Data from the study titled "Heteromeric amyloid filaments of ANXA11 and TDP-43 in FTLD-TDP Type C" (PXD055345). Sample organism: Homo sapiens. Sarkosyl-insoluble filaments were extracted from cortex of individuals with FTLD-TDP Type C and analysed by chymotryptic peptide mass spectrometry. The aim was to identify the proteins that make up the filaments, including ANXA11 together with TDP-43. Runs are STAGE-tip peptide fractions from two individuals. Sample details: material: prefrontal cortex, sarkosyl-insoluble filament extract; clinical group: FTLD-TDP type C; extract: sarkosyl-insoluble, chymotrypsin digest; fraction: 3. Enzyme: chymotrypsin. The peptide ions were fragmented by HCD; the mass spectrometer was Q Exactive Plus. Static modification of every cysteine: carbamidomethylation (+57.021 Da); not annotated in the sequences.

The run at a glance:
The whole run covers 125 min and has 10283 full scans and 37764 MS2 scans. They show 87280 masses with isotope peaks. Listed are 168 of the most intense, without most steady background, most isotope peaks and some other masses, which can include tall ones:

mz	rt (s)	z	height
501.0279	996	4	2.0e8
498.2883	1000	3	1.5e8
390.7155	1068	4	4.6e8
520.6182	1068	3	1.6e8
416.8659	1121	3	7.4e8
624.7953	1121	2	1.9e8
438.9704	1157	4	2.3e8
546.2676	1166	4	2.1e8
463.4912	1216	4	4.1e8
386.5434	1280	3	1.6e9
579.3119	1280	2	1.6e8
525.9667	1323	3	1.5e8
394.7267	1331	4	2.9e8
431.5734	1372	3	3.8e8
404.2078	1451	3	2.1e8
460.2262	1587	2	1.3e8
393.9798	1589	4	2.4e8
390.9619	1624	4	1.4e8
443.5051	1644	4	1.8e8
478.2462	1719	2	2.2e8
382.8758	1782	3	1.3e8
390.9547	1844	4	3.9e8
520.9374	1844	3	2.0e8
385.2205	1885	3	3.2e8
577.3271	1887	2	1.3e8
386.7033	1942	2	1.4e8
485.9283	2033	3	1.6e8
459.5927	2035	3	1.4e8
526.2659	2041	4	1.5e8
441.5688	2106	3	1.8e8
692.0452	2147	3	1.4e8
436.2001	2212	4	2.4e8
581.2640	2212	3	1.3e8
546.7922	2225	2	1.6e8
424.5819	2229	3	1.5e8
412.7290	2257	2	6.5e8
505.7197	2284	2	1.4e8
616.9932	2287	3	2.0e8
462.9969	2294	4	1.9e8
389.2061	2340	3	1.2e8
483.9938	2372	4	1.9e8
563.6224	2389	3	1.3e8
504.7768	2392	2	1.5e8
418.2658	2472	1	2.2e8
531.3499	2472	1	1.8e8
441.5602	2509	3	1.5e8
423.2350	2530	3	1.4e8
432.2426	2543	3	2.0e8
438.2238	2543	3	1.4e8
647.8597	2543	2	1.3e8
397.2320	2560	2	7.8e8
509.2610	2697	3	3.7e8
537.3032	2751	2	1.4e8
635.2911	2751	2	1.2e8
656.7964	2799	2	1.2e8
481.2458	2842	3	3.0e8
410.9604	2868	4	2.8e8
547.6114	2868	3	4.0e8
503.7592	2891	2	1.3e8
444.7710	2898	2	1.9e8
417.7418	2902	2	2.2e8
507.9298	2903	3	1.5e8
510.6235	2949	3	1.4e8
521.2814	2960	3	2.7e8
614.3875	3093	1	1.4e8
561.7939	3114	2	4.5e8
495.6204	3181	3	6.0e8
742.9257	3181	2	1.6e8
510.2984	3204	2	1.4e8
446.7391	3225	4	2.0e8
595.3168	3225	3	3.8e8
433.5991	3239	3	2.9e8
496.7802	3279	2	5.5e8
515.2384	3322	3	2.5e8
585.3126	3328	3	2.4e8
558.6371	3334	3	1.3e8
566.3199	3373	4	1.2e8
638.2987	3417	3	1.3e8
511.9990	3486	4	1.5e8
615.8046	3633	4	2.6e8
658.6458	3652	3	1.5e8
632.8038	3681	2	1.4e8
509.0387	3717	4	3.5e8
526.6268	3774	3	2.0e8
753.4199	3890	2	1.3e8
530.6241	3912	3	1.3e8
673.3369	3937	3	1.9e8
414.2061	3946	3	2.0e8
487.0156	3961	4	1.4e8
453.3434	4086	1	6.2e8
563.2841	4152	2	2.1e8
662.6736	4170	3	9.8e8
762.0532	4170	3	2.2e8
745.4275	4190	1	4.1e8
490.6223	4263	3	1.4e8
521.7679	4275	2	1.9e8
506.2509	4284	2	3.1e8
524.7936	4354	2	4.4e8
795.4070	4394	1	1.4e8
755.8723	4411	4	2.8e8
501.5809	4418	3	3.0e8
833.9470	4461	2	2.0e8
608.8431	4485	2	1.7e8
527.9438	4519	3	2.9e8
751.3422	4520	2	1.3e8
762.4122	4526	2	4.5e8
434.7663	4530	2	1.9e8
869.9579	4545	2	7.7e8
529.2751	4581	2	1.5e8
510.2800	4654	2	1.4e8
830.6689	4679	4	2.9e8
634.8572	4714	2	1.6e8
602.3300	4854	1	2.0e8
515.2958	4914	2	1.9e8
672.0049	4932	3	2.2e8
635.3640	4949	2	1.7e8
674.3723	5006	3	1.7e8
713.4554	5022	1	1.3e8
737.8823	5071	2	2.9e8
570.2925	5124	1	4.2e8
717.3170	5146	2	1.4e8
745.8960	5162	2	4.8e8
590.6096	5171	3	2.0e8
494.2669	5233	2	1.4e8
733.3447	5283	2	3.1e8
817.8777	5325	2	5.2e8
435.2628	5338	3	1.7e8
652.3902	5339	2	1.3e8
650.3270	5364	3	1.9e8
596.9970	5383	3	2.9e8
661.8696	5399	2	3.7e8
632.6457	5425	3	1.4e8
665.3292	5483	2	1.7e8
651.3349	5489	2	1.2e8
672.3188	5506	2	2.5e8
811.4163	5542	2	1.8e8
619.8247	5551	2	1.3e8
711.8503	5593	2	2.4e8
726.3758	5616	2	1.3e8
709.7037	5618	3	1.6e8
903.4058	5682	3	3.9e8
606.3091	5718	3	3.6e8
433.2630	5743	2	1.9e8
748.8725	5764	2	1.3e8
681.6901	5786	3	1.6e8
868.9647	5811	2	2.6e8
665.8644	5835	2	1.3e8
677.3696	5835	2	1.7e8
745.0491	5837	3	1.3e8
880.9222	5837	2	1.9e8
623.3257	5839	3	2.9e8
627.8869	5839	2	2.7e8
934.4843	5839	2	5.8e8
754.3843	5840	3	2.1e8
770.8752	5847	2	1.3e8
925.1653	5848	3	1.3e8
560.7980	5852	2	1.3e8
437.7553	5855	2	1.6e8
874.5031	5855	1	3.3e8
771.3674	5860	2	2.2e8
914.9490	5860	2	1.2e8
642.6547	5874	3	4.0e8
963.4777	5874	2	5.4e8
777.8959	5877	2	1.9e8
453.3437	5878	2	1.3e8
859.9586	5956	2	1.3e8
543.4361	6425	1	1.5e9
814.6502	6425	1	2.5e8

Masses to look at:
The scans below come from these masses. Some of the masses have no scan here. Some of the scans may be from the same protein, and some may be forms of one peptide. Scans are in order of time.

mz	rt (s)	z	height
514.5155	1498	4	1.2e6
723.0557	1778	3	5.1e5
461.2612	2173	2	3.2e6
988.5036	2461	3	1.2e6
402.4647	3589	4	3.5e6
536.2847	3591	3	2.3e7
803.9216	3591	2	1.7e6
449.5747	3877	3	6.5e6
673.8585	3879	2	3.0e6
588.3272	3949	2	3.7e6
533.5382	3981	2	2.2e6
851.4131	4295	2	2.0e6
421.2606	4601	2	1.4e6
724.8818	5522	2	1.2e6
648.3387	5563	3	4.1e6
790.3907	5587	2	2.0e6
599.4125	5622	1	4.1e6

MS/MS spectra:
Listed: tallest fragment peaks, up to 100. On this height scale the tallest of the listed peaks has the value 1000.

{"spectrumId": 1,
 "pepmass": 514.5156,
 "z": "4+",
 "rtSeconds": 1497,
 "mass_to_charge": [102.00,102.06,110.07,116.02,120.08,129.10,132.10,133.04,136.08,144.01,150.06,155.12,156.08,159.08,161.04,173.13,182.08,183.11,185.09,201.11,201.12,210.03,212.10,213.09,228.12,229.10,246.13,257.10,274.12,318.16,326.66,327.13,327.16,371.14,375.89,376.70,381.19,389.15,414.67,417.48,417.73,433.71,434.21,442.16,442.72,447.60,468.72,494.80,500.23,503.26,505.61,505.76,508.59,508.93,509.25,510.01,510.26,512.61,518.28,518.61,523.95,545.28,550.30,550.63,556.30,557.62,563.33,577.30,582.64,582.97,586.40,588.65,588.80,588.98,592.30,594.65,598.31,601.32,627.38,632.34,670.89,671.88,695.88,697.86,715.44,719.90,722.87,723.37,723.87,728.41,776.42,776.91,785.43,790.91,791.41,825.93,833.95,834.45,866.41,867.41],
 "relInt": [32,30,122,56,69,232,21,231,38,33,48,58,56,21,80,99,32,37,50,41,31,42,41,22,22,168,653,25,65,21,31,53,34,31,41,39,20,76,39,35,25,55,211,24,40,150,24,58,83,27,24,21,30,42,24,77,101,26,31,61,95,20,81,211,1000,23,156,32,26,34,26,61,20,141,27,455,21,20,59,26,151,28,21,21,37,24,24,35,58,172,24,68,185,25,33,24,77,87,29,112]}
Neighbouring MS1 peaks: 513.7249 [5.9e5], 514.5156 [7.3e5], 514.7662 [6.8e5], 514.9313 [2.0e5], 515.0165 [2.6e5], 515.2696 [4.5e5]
Top candidate: not identified

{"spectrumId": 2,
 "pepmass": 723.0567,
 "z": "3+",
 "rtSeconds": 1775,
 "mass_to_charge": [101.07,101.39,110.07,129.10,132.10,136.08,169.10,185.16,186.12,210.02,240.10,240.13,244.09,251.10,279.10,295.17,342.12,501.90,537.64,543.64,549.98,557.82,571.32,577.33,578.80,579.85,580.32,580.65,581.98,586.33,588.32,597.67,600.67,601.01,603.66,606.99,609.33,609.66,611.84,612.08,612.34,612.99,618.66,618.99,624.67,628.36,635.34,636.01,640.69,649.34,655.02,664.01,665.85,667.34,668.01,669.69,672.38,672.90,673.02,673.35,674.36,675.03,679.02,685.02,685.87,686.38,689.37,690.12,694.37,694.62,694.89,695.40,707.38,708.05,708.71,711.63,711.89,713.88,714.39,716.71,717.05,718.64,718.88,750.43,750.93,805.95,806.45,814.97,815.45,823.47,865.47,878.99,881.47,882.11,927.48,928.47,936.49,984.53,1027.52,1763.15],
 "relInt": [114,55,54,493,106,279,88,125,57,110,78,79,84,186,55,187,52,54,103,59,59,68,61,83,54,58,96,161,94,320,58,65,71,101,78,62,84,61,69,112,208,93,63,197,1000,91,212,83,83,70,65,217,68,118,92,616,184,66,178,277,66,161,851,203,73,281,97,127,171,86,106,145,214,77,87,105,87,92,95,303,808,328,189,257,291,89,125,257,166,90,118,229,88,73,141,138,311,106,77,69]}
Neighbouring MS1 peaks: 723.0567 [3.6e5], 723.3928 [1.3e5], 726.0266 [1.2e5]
Top candidate: unknown

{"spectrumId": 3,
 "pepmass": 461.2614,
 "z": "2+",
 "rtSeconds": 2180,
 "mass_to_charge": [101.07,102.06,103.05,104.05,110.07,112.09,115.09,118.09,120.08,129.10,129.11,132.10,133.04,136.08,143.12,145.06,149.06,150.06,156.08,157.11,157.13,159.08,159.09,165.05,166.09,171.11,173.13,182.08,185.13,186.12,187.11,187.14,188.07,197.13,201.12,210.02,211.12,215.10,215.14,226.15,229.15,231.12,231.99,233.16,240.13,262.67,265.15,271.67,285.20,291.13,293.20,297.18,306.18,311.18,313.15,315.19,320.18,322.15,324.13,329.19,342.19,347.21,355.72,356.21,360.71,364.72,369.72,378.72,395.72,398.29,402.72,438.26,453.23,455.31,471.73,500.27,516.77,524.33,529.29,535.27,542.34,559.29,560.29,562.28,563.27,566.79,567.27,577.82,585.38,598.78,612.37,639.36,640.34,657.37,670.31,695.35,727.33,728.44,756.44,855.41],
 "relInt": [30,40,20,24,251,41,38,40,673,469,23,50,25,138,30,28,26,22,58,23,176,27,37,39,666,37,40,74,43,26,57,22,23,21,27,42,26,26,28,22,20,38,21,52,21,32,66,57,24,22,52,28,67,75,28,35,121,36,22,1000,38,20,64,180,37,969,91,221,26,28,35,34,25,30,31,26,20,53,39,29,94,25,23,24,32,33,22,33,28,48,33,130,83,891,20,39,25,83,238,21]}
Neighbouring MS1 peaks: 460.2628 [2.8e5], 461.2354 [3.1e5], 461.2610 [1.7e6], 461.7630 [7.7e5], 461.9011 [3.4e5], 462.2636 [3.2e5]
Top candidate: RKLGSDVF (confident, 99%)
Peak identities: 112.09 immonium R-17, 120.08 immonium F, 129.11 a_1, 143.12 internal LG-28, 145.06 internal GS, 166.09 y_1, 171.11 internal LG, 187.11 internal DV-28, 215.10 internal DV, 262.67 b_5-18^2, 265.15 y_2, 271.67 b_5^2, 285.20 b_2, 320.18 b_6-18^2, 329.19 b_6^2, 369.72 b_7-18^2, 378.72 b_7^2, 398.29 b_3, 455.31 b_4, 524.33 b_5-18, 542.34 b_5, 639.36 b_6-18, 640.34 b_6-17, 657.37 b_6, 728.44 a_7, 756.44 b_7

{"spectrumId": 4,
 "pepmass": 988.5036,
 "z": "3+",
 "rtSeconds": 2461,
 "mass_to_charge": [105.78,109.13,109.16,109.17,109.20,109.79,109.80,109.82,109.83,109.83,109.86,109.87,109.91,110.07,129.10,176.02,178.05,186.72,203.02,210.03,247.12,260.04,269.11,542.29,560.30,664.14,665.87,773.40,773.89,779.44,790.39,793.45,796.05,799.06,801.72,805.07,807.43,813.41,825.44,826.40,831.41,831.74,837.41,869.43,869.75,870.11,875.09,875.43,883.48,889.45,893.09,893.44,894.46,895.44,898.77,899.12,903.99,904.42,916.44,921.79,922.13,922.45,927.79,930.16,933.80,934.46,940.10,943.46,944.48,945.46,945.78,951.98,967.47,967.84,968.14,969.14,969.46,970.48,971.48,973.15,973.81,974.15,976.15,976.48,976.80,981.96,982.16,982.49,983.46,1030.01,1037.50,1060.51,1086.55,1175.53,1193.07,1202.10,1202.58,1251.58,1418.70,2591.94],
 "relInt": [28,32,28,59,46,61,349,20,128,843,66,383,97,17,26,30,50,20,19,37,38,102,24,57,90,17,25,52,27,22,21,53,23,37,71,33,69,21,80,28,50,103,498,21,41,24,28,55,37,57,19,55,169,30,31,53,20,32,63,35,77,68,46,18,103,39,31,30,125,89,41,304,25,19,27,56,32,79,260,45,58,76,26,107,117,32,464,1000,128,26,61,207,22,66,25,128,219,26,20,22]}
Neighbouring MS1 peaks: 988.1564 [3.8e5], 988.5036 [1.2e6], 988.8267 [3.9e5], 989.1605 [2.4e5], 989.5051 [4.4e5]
Top candidate: KSTKDSLERQRSELEDRHQADIASY as its M+1 isotope (probable, 90%)
Peak identities: 110.07 immonium H, 269.11 y_2, 542.29 b_5-18, 560.30 b_5, 773.40 b_13^2, 889.45 b_8, 894.46 b_15^2, 895.44 y_15^2, 904.42 y_8, 916.44 y_23^3, 943.46 b_16-17^2, 945.46 y_24^3, 951.98 b_16^2, 982.16 precursor-18^3, 982.49 precursor-17^3, 1030.01 b_17^2, 1037.50 y_17^2, 1060.51 y_9, 1175.53 y_10, 1193.07 y_20-18^2, 1202.10 y_20^2

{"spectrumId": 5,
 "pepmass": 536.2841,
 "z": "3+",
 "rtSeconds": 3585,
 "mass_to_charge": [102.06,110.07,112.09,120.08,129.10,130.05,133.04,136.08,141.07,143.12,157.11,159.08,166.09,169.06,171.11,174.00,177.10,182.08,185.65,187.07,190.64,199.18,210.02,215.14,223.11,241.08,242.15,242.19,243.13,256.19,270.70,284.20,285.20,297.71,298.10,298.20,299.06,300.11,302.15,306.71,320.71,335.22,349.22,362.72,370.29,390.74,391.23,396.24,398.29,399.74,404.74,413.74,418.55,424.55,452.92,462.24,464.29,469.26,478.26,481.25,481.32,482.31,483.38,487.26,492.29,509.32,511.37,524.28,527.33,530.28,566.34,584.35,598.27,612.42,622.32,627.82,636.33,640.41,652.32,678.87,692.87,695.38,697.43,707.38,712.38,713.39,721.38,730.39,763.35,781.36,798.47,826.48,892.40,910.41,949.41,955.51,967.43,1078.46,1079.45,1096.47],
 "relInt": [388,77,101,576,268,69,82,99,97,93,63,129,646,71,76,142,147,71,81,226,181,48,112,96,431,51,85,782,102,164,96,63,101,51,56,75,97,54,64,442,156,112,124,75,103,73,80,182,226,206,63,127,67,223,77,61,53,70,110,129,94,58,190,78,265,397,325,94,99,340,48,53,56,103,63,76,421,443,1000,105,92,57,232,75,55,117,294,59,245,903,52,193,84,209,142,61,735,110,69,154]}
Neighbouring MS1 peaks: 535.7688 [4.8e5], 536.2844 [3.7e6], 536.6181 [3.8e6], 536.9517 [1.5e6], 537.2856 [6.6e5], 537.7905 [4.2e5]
Top candidate: RKLLEGEECRIGF (confident, 99%)
Peak identities: 102.06 immonium E, 112.09 immonium R-17, 120.08 immonium F, 133.04 immonium C(cam), 143.12 internal IG-28, 159.08 internal EG-28, 166.09 y_1, 169.06 internal EG-18, 171.11 internal IG, 187.07 internal EG, 190.64 b_3-18^2, 215.14 internal LE-28, 223.11 y_2, 243.13 internal LE, 256.19 b_4^2, 285.20 b_2, 320.71 b_5^2, 349.22 b_6^2, 370.29 a_3, 398.29 b_3, 404.74 b_7-18^2, 413.74 b_7^2, 469.26 b_8-18^2, 478.26 b_8^2, 483.38 a_4, 492.29 y_4, 511.37 b_4, 530.28 precursor-18^3, 612.42 a_5, 627.82 b_10-17^2, 636.33 b_10^2, 640.41 b_5, 652.32 y_5, 692.87 b_11^2, 697.43 b_6, 712.38 b_12-18^2, 721.38 b_12^2, 763.35 y_6-18, 781.36 y_6, 826.48 b_7, 892.40 y_7-18, 910.41 y_7, 949.41 y_8-18, 955.51 b_8, 967.43 y_8, 1078.46 y_9-18, 1079.45 y_9-17, 1096.47 y_9

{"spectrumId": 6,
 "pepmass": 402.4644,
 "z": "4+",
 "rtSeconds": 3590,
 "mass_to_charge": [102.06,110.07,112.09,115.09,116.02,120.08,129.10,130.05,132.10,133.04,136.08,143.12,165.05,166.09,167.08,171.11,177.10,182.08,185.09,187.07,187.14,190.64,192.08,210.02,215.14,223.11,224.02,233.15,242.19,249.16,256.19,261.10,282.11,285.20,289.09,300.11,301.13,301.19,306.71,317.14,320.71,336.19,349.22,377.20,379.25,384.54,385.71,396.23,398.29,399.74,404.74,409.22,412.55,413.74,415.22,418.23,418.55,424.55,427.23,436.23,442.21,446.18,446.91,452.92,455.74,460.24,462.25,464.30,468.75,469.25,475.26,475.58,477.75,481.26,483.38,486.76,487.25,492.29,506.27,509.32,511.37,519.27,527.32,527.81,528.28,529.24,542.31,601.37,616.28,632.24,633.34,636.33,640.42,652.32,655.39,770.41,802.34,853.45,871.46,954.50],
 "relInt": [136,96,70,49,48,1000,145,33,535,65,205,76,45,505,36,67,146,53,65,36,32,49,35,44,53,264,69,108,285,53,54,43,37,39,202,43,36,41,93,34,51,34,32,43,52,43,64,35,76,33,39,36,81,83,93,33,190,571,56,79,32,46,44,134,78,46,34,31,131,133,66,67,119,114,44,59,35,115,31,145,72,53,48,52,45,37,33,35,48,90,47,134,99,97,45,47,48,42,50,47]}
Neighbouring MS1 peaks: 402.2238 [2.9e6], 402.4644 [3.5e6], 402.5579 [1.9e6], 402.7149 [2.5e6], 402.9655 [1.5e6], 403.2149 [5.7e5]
Same neutral mass as scan 5, in a different charge state and at about the same time. The peaks in common include scan 5's b_5^2, b_6^2, b_7^2, b_10^2, y_1, y_2, y_4 and y_5.
Top candidate: RKLLEGEECRIGF (confident, 99%)
Peak identities: 102.06 immonium E, 112.09 immonium R-17, 120.08 immonium F, 133.04 immonium C(cam), 166.09 y_1, 190.64 b_3-18^2, 223.11 y_2, 233.15 b_6^3, 256.19 b_4^2, 285.20 b_2, 320.71 b_5^2, 336.19 y_3, 349.22 b_6^2, 398.29 b_3, 404.74 b_7-18^2, 413.74 b_7^2, 424.55 b_10^3, 446.18 internal ECR, 462.25 b_11^3, 481.26 b_12^3, 483.38 a_4, 492.29 y_4, 511.37 b_4, 636.33 b_10^2, 640.42 b_5, 652.32 y_5
Probable second peptide in the scan: KIHYLDTTTL/3 at m/z 402.22, with 132.10 y_1, 379.25 b_3, 542.31 b_4, 655.39 b_5, 770.41 b_6

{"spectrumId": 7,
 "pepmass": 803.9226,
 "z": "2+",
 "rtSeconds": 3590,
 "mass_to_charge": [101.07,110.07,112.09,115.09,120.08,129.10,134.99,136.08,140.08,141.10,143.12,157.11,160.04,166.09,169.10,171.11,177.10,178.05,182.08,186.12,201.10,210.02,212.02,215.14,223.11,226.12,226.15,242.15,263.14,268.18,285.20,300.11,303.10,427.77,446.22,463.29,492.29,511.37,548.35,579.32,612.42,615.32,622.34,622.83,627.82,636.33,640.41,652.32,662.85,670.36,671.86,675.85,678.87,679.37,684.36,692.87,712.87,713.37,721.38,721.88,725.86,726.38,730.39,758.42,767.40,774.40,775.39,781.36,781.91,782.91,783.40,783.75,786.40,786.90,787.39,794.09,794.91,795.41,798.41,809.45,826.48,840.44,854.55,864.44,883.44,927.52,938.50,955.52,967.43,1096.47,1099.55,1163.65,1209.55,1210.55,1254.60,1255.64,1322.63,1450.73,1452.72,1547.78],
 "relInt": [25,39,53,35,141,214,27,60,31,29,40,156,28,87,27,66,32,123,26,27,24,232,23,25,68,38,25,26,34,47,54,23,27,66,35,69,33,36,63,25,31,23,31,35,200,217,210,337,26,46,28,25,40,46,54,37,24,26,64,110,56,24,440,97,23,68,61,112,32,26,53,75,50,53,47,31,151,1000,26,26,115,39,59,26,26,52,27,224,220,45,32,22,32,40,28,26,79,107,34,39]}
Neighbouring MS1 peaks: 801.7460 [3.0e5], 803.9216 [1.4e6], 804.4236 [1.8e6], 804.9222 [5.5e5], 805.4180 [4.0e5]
Same neutral mass as scan 5, at another charge and at about the same time. The peaks in common include scan 5's b_12^2, y_1, y_2, y_4, y_5, y_6, y_8 and y_9.
Top candidate: RKLLEGEECRIGF (confident, 99%)
Peak identities: 112.09 immonium R-17, 120.08 immonium F, 143.12 internal IG-28, 166.09 y_1, 171.11 internal IG, 223.11 y_2, 268.18 b_2-17, 285.20 b_2, 492.29 y_4, 511.37 b_4, 612.42 a_5, 627.82 b_10-17^2, 636.33 b_10^2, 640.41 b_5, 652.32 y_5, 684.36 b_11-17^2, 692.87 b_11^2, 712.87 b_12-17^2, 721.38 b_12^2, 721.88 b_12^2 M+1, 725.86 y_12^2, 781.36 y_6, 794.91 precursor-18^2, 795.41 precursor-17^2, 809.45 b_7-17, 826.48 b_7, 927.52 a_8, 938.50 b_8-17, 955.52 b_8, 967.43 y_8, 1096.47 y_9, 1209.55 y_10, 1210.55 y_10 M+1, 1322.63 y_11, 1450.73 y_12

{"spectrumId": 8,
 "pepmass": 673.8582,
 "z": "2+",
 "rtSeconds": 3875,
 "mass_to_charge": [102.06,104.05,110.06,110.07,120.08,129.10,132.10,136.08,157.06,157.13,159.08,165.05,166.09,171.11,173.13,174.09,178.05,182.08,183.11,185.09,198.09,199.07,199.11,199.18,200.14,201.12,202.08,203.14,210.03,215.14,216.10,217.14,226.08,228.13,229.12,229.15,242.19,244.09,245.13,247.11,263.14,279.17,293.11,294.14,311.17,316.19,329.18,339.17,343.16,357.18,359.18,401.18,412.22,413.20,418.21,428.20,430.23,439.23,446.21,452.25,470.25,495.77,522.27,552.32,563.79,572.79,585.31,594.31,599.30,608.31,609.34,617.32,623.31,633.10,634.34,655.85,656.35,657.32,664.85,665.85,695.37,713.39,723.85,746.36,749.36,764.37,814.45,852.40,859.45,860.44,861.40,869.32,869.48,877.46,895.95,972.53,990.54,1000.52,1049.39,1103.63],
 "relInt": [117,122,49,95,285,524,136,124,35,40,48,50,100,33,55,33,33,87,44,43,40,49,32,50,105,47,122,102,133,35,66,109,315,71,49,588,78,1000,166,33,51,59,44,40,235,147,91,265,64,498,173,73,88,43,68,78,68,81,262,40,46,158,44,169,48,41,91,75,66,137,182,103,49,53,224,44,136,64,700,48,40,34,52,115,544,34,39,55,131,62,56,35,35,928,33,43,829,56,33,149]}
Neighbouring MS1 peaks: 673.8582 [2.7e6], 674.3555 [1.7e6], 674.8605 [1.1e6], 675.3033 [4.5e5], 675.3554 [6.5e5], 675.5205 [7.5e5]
Top candidate: ENILKDRMGSAL (confident, 99%)
Peak identities: 102.06 a_1, 104.05 immonium M, 132.10 y_1, 159.08 internal SA, 200.14 internal NI-28, 203.14 y_2, 216.10 a_2, 226.08 b_2-18, 228.13 internal NI, 242.19 internal LK, 244.09 b_2, 329.18 a_3, 339.17 b_3-18, 357.18 b_3, 430.23 y_8-18^2, 439.23 y_8^2, 452.25 b_4-18, 495.77 y_9^2, 552.32 y_10^2, 563.79 b_10-18^2, 572.79 b_10^2, 599.30 b_11-18^2, 608.31 b_11^2, 609.34 y_11^2, 634.34 y_6, 664.85 precursor-18^2, 695.37 b_6-18, 749.36 y_7, 859.45 y_8-18, 860.44 y_8-17, 869.48 b_7, 877.46 y_8, 972.53 y_9-18, 990.54 y_9, 1000.52 b_8, 1103.63 y_10

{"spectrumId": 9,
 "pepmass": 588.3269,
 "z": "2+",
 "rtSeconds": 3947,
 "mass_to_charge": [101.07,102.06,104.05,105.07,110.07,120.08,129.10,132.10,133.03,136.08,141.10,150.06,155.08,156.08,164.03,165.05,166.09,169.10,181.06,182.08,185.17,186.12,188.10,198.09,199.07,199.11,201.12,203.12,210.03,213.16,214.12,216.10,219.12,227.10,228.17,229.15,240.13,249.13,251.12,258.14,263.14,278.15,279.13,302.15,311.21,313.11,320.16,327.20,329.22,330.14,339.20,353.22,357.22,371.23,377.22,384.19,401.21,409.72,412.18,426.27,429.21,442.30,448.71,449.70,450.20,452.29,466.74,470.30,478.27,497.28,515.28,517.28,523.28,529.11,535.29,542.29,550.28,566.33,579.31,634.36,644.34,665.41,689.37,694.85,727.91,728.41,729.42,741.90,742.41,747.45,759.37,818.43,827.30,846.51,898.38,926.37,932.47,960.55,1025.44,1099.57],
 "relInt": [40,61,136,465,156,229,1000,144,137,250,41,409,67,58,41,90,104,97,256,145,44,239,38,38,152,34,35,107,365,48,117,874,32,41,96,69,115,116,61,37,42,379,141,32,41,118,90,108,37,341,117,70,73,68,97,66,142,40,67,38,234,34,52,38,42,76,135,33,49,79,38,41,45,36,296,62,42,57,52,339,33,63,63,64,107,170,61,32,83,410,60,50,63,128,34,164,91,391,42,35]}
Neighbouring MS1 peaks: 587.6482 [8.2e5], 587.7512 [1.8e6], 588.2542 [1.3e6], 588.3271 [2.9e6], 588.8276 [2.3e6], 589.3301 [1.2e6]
Top candidate: SQNVIVGTVKM (confident, 99%)
Peak identities: 101.07 immonium Q, 104.05 immonium M, 150.06 y_1, 188.10 a_2, 198.09 b_2-18, 199.07 b_2-17, 216.10 b_2, 240.13 internal VGT-18, 258.14 internal VGT, 278.15 y_2, 302.15 a_3, 311.21 internal TVK-18, 313.11 b_3-17, 327.20 internal NVI, 329.22 internal TVK, 330.14 b_3, 357.22 internal VGTV, 371.23 internal IVGT, 377.22 y_3, 401.21 a_4, 412.18 b_4-17, 426.27 internal NVIV, 429.21 b_4, 478.27 y_4, 517.28 y_5-18, 535.29 y_5, 542.29 b_5, 634.36 y_6, 747.45 y_7, 846.51 y_8, 960.55 y_9

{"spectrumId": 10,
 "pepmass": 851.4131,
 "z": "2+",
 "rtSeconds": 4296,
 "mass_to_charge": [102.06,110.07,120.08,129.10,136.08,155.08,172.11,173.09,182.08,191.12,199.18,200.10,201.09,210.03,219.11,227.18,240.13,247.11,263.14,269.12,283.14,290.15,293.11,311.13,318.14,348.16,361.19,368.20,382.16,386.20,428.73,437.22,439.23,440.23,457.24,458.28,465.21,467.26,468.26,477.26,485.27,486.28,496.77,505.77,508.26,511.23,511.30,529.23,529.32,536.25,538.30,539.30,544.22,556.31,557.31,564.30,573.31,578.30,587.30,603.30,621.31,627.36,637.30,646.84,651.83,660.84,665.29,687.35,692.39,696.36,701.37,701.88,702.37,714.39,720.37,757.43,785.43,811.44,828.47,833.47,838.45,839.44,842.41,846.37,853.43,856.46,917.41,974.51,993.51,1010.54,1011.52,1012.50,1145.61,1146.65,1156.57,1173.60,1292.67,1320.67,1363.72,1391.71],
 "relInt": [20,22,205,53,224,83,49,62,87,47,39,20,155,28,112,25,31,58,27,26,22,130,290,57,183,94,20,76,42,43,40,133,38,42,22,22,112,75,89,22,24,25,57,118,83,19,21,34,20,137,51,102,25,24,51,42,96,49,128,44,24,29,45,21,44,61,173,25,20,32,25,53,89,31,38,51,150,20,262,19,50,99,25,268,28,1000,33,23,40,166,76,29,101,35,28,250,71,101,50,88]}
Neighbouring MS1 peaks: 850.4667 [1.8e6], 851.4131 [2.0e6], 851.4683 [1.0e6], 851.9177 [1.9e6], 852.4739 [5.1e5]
Top candidate: QAIRASSAAPGYFAEY (confident, 99%)
Peak identities: 102.06 immonium E, 120.08 immonium F, 136.08 immonium Y, 155.08 internal PG, 172.11 a_2, 173.09 internal AE-28, 182.08 y_1, 191.12 internal FA-28, 200.10 b_2, 201.09 internal AE, 219.11 internal FA, 240.13 internal AAP, 293.11 y_2-18, 311.13 y_2, 318.14 internal PGY, 348.16 internal FAE, 382.16 y_3, 428.73 b_9^2, 465.21 internal PGYF, 477.26 b_10^2, 496.77 b_11-18^2, 505.77 b_11^2, 529.23 y_4, 536.25 internal PGYFA, 578.30 b_12-18^2, 587.30 b_12^2, 627.36 b_6, 651.83 b_13-18^2, 660.84 b_13^2, 665.29 internal PGYFAE, 687.35 b_14-18^2, 696.36 b_14^2, 714.39 b_7, 757.43 a_8, 785.43 b_8, 828.47 a_9, 838.45 b_9-18, 839.44 b_9-17, 842.41 precursor-18^2, 846.37 y_7, 856.46 b_9, 917.41 y_8, 993.51 b_11-17, 1010.54 b_11, 1145.61 a_12, 1156.57 b_12-17, 1173.60 b_12, 1292.67 a_13, 1320.67 b_13, 1363.72 a_14, 1391.71 b_14

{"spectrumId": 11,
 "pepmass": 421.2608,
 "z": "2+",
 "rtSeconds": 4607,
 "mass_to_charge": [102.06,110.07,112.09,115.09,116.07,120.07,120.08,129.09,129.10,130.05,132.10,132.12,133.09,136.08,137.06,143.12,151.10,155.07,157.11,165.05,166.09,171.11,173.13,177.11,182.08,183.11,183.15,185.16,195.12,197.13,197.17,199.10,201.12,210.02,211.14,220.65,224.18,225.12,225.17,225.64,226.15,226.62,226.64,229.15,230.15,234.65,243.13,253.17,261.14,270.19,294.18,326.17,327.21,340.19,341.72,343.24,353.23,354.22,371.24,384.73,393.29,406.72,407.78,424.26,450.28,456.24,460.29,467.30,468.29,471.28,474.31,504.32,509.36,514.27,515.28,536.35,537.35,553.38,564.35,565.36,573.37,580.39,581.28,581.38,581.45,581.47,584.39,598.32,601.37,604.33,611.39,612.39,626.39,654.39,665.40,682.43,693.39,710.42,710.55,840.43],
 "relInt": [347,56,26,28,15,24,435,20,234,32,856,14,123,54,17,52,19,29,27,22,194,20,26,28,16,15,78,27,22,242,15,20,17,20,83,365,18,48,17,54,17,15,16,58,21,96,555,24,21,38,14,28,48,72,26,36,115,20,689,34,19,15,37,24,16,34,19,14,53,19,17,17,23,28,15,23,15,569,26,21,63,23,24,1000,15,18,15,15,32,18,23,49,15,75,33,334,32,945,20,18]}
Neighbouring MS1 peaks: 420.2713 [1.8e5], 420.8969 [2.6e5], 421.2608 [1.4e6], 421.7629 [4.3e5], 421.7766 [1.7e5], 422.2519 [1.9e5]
Top candidate: RLTPLEL (probable, 85%)
Peak identities: 102.06 immonium E, 112.09 immonium R-17, 132.10 y_1, 183.15 internal PL-28, 211.14 internal PL, 225.64 b_4-18^2, 234.65 b_4^2, 243.13 y_2-18, 253.17 b_2-17, 261.14 y_2, 270.19 b_2, 340.19 internal PLE, 343.24 a_3, 353.23 b_3-18, 354.22 b_3-17, 371.24 b_3, 450.28 b_4-18, 468.29 b_4, 471.28 y_4, 553.38 a_5, 564.35 b_5-17, 581.38 b_5, 682.43 a_6, 693.39 b_6-17, 710.42 b_6

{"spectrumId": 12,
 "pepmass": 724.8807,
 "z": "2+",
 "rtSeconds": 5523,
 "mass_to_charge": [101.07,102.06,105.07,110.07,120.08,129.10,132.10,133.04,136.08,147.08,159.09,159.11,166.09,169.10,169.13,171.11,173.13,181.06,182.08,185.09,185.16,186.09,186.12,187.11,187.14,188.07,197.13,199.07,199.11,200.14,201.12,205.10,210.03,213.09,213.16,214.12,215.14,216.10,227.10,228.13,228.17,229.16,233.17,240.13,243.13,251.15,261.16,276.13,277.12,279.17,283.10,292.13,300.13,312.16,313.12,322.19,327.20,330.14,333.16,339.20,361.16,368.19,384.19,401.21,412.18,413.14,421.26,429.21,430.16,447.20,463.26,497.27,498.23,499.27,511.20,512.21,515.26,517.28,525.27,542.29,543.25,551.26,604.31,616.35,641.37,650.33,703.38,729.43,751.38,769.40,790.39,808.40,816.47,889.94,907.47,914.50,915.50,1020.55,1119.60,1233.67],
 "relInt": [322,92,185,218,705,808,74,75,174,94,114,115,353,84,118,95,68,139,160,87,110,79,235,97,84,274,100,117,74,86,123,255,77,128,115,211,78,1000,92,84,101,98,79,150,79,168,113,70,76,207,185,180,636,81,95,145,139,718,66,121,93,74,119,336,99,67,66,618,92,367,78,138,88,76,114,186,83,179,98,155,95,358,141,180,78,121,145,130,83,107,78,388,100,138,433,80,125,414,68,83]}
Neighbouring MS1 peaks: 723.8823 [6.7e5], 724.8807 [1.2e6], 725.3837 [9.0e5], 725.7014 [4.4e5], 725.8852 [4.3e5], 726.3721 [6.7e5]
Compared with scan 9, this peptide measures about 273.11 Da heavier. The peaks in common include that scan's b_2, b_3, b_4 and b_5. Shifted by that mass: that scan's y_2 to 551.26 (y_4 here), y_3 to 650.33 (y_5 here), y_4 to 751.38 (y_6 here), y_5 to 808.40 (y_7 here), y_6 to 907.47 (y_8 here).
Top candidate: SQNVIVGTVKMSW (confident, 99%)
Peak identities: 101.07 immonium Q, 159.09 immonium W, 199.07 b_2-17, 205.10 y_1, 216.10 b_2, 292.13 y_2, 313.12 b_3-17, 327.20 internal NVI, 330.14 b_3, 401.21 a_4, 412.18 b_4-17, 429.21 b_4, 525.27 b_5-17, 542.29 b_5, 551.26 y_4, 641.37 b_6, 650.33 y_5, 751.38 y_6, 790.39 y_7-18, 808.40 y_7, 907.47 y_8, 1020.55 y_9, 1233.67 y_11

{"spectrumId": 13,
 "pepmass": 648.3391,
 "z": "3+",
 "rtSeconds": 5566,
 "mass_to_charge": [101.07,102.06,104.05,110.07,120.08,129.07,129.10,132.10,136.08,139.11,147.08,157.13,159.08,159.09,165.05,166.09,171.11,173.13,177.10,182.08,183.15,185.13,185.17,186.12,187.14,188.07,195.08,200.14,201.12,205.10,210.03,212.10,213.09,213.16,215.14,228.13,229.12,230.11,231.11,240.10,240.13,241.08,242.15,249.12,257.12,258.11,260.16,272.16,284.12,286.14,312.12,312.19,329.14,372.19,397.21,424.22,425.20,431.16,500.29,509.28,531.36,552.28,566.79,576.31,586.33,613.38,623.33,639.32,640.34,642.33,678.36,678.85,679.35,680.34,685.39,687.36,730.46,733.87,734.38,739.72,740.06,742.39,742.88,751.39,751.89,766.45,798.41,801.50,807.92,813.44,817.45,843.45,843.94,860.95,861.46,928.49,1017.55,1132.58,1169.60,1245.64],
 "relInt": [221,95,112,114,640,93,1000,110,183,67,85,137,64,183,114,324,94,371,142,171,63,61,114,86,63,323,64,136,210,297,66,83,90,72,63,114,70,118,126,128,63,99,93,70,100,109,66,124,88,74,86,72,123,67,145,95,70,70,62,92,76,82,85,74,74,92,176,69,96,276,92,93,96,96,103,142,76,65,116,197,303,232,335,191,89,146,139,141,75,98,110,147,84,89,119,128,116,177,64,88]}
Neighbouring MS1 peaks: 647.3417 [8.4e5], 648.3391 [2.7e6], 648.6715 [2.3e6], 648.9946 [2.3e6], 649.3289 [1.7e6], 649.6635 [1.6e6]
Top candidate: QEAIQQLDAELRNTKW (confident, 99%)
Peak identities: 101.07 a_1, 102.06 immonium E, 159.09 immonium W, 205.10 y_1, 230.11 a_2, 240.10 b_2-18, 241.08 b_2-17, 258.11 b_2, 312.12 b_3-17, 329.14 b_3, 424.22 b_4-18, 425.20 b_4-17, 509.28 y_8^2, 552.28 b_5-18, 566.79 y_9^2, 623.33 y_10^2, 642.33 precursor-18^3, 678.36 y_11-18^2, 678.85 y_11-17^2, 679.35 y_11-17^2 M+1, 680.34 b_6-18, 687.36 y_11^2, 742.39 y_12-18^2, 742.88 y_12-17^2, 751.39 y_12^2, 807.92 y_13^2, 817.45 y_6, 843.45 y_14^2, 860.95 b_15-18^2, 928.49 y_7-18, 1017.55 y_8, 1132.58 y_9

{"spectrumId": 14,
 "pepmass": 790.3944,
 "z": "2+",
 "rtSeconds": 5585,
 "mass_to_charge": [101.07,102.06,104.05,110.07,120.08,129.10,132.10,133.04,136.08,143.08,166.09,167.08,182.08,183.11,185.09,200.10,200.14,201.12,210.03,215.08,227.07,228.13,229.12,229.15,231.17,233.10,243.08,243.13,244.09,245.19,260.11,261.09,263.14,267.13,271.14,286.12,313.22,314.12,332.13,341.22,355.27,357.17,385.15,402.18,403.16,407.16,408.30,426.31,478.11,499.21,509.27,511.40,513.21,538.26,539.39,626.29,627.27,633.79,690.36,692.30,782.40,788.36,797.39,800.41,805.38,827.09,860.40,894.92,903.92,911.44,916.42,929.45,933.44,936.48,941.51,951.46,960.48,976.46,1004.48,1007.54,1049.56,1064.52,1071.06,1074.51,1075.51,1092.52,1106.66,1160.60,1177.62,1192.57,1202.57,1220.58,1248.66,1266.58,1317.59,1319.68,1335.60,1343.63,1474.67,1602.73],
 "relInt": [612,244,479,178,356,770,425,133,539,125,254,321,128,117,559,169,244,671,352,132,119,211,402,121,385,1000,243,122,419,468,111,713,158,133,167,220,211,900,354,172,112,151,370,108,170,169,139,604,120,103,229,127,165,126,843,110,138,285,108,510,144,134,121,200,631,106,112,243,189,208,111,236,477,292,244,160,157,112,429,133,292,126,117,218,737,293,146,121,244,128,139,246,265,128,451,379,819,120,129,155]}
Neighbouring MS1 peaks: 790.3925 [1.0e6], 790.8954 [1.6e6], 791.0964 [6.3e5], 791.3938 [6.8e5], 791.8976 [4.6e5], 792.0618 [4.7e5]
Top candidate: EMAAQLREYQDLL (confident, 99%)
Peak identities: 101.07 immonium Q, 102.06 a_1, 104.05 immonium M, 132.10 y_1, 136.08 immonium Y, 233.10 a_2, 243.08 b_2-18, 245.19 y_2, 261.09 b_2, 271.14 internal AAQ, 314.12 b_3-18, 332.13 b_3, 385.15 b_4-18, 402.18 internal MAAQ, 403.16 b_4, 407.16 internal YQD, 513.21 b_5-18, 627.27 b_6-17, 782.40 b_7-18, 800.41 b_7, 911.44 b_8-18, 929.45 b_8, 936.48 y_7, 1049.56 y_8, 1064.52 a_9, 1074.51 b_9-18, 1092.52 b_9, 1160.60 y_9-17, 1177.62 y_9, 1192.57 a_10, 1202.57 b_10-18, 1220.58 b_10, 1248.66 y_10, 1317.59 b_11-18, 1319.68 y_11, 1335.60 b_11

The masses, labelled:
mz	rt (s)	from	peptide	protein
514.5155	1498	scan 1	unassigned	-
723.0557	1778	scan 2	unassigned	-
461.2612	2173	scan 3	RKLGSDVF	PNPLA8
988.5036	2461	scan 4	KSTKDSLERQRSELEDRHQADIASY as its M+1 isotope	NEFH
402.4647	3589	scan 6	RKLLEGEECRIGF	NEFH
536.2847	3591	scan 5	RKLLEGEECRIGF	NEFH
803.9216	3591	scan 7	RKLLEGEECRIGF	NEFH
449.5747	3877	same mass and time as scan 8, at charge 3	ENILKDRMGSAL	PNPLA8
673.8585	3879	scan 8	ENILKDRMGSAL	PNPLA8
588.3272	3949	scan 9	SQNVIVGTVKM	PNPLA8
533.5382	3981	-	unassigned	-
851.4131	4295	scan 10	QAIRASSAAPGYFAEY	PNPLA8
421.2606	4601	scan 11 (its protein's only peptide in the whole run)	RLTPLEL	PAPSS2 (rests on one peptide)
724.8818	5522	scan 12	SQNVIVGTVKMSW	PNPLA8
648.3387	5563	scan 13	QEAIQQLDAELRNTKW	NEFH
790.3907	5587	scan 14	EMAAQLREYQDLL	NEFH
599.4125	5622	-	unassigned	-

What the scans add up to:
- Scans 3, 8, 9, 10 and 12: 5 peptides of Calcium-independent phospholipase A2-gamma (PNPLA8, Q9NP80). These scans cover residues 507-527, 538-549 and 603-618 of its 782 residues.
- Scans 4, 5, 6, 7, 13 and 14: 4 peptides of Neurofilament heavy polypeptide (NEFH, P12036). These scans cover residues 336-389 and 403-415 of its 1020 residues.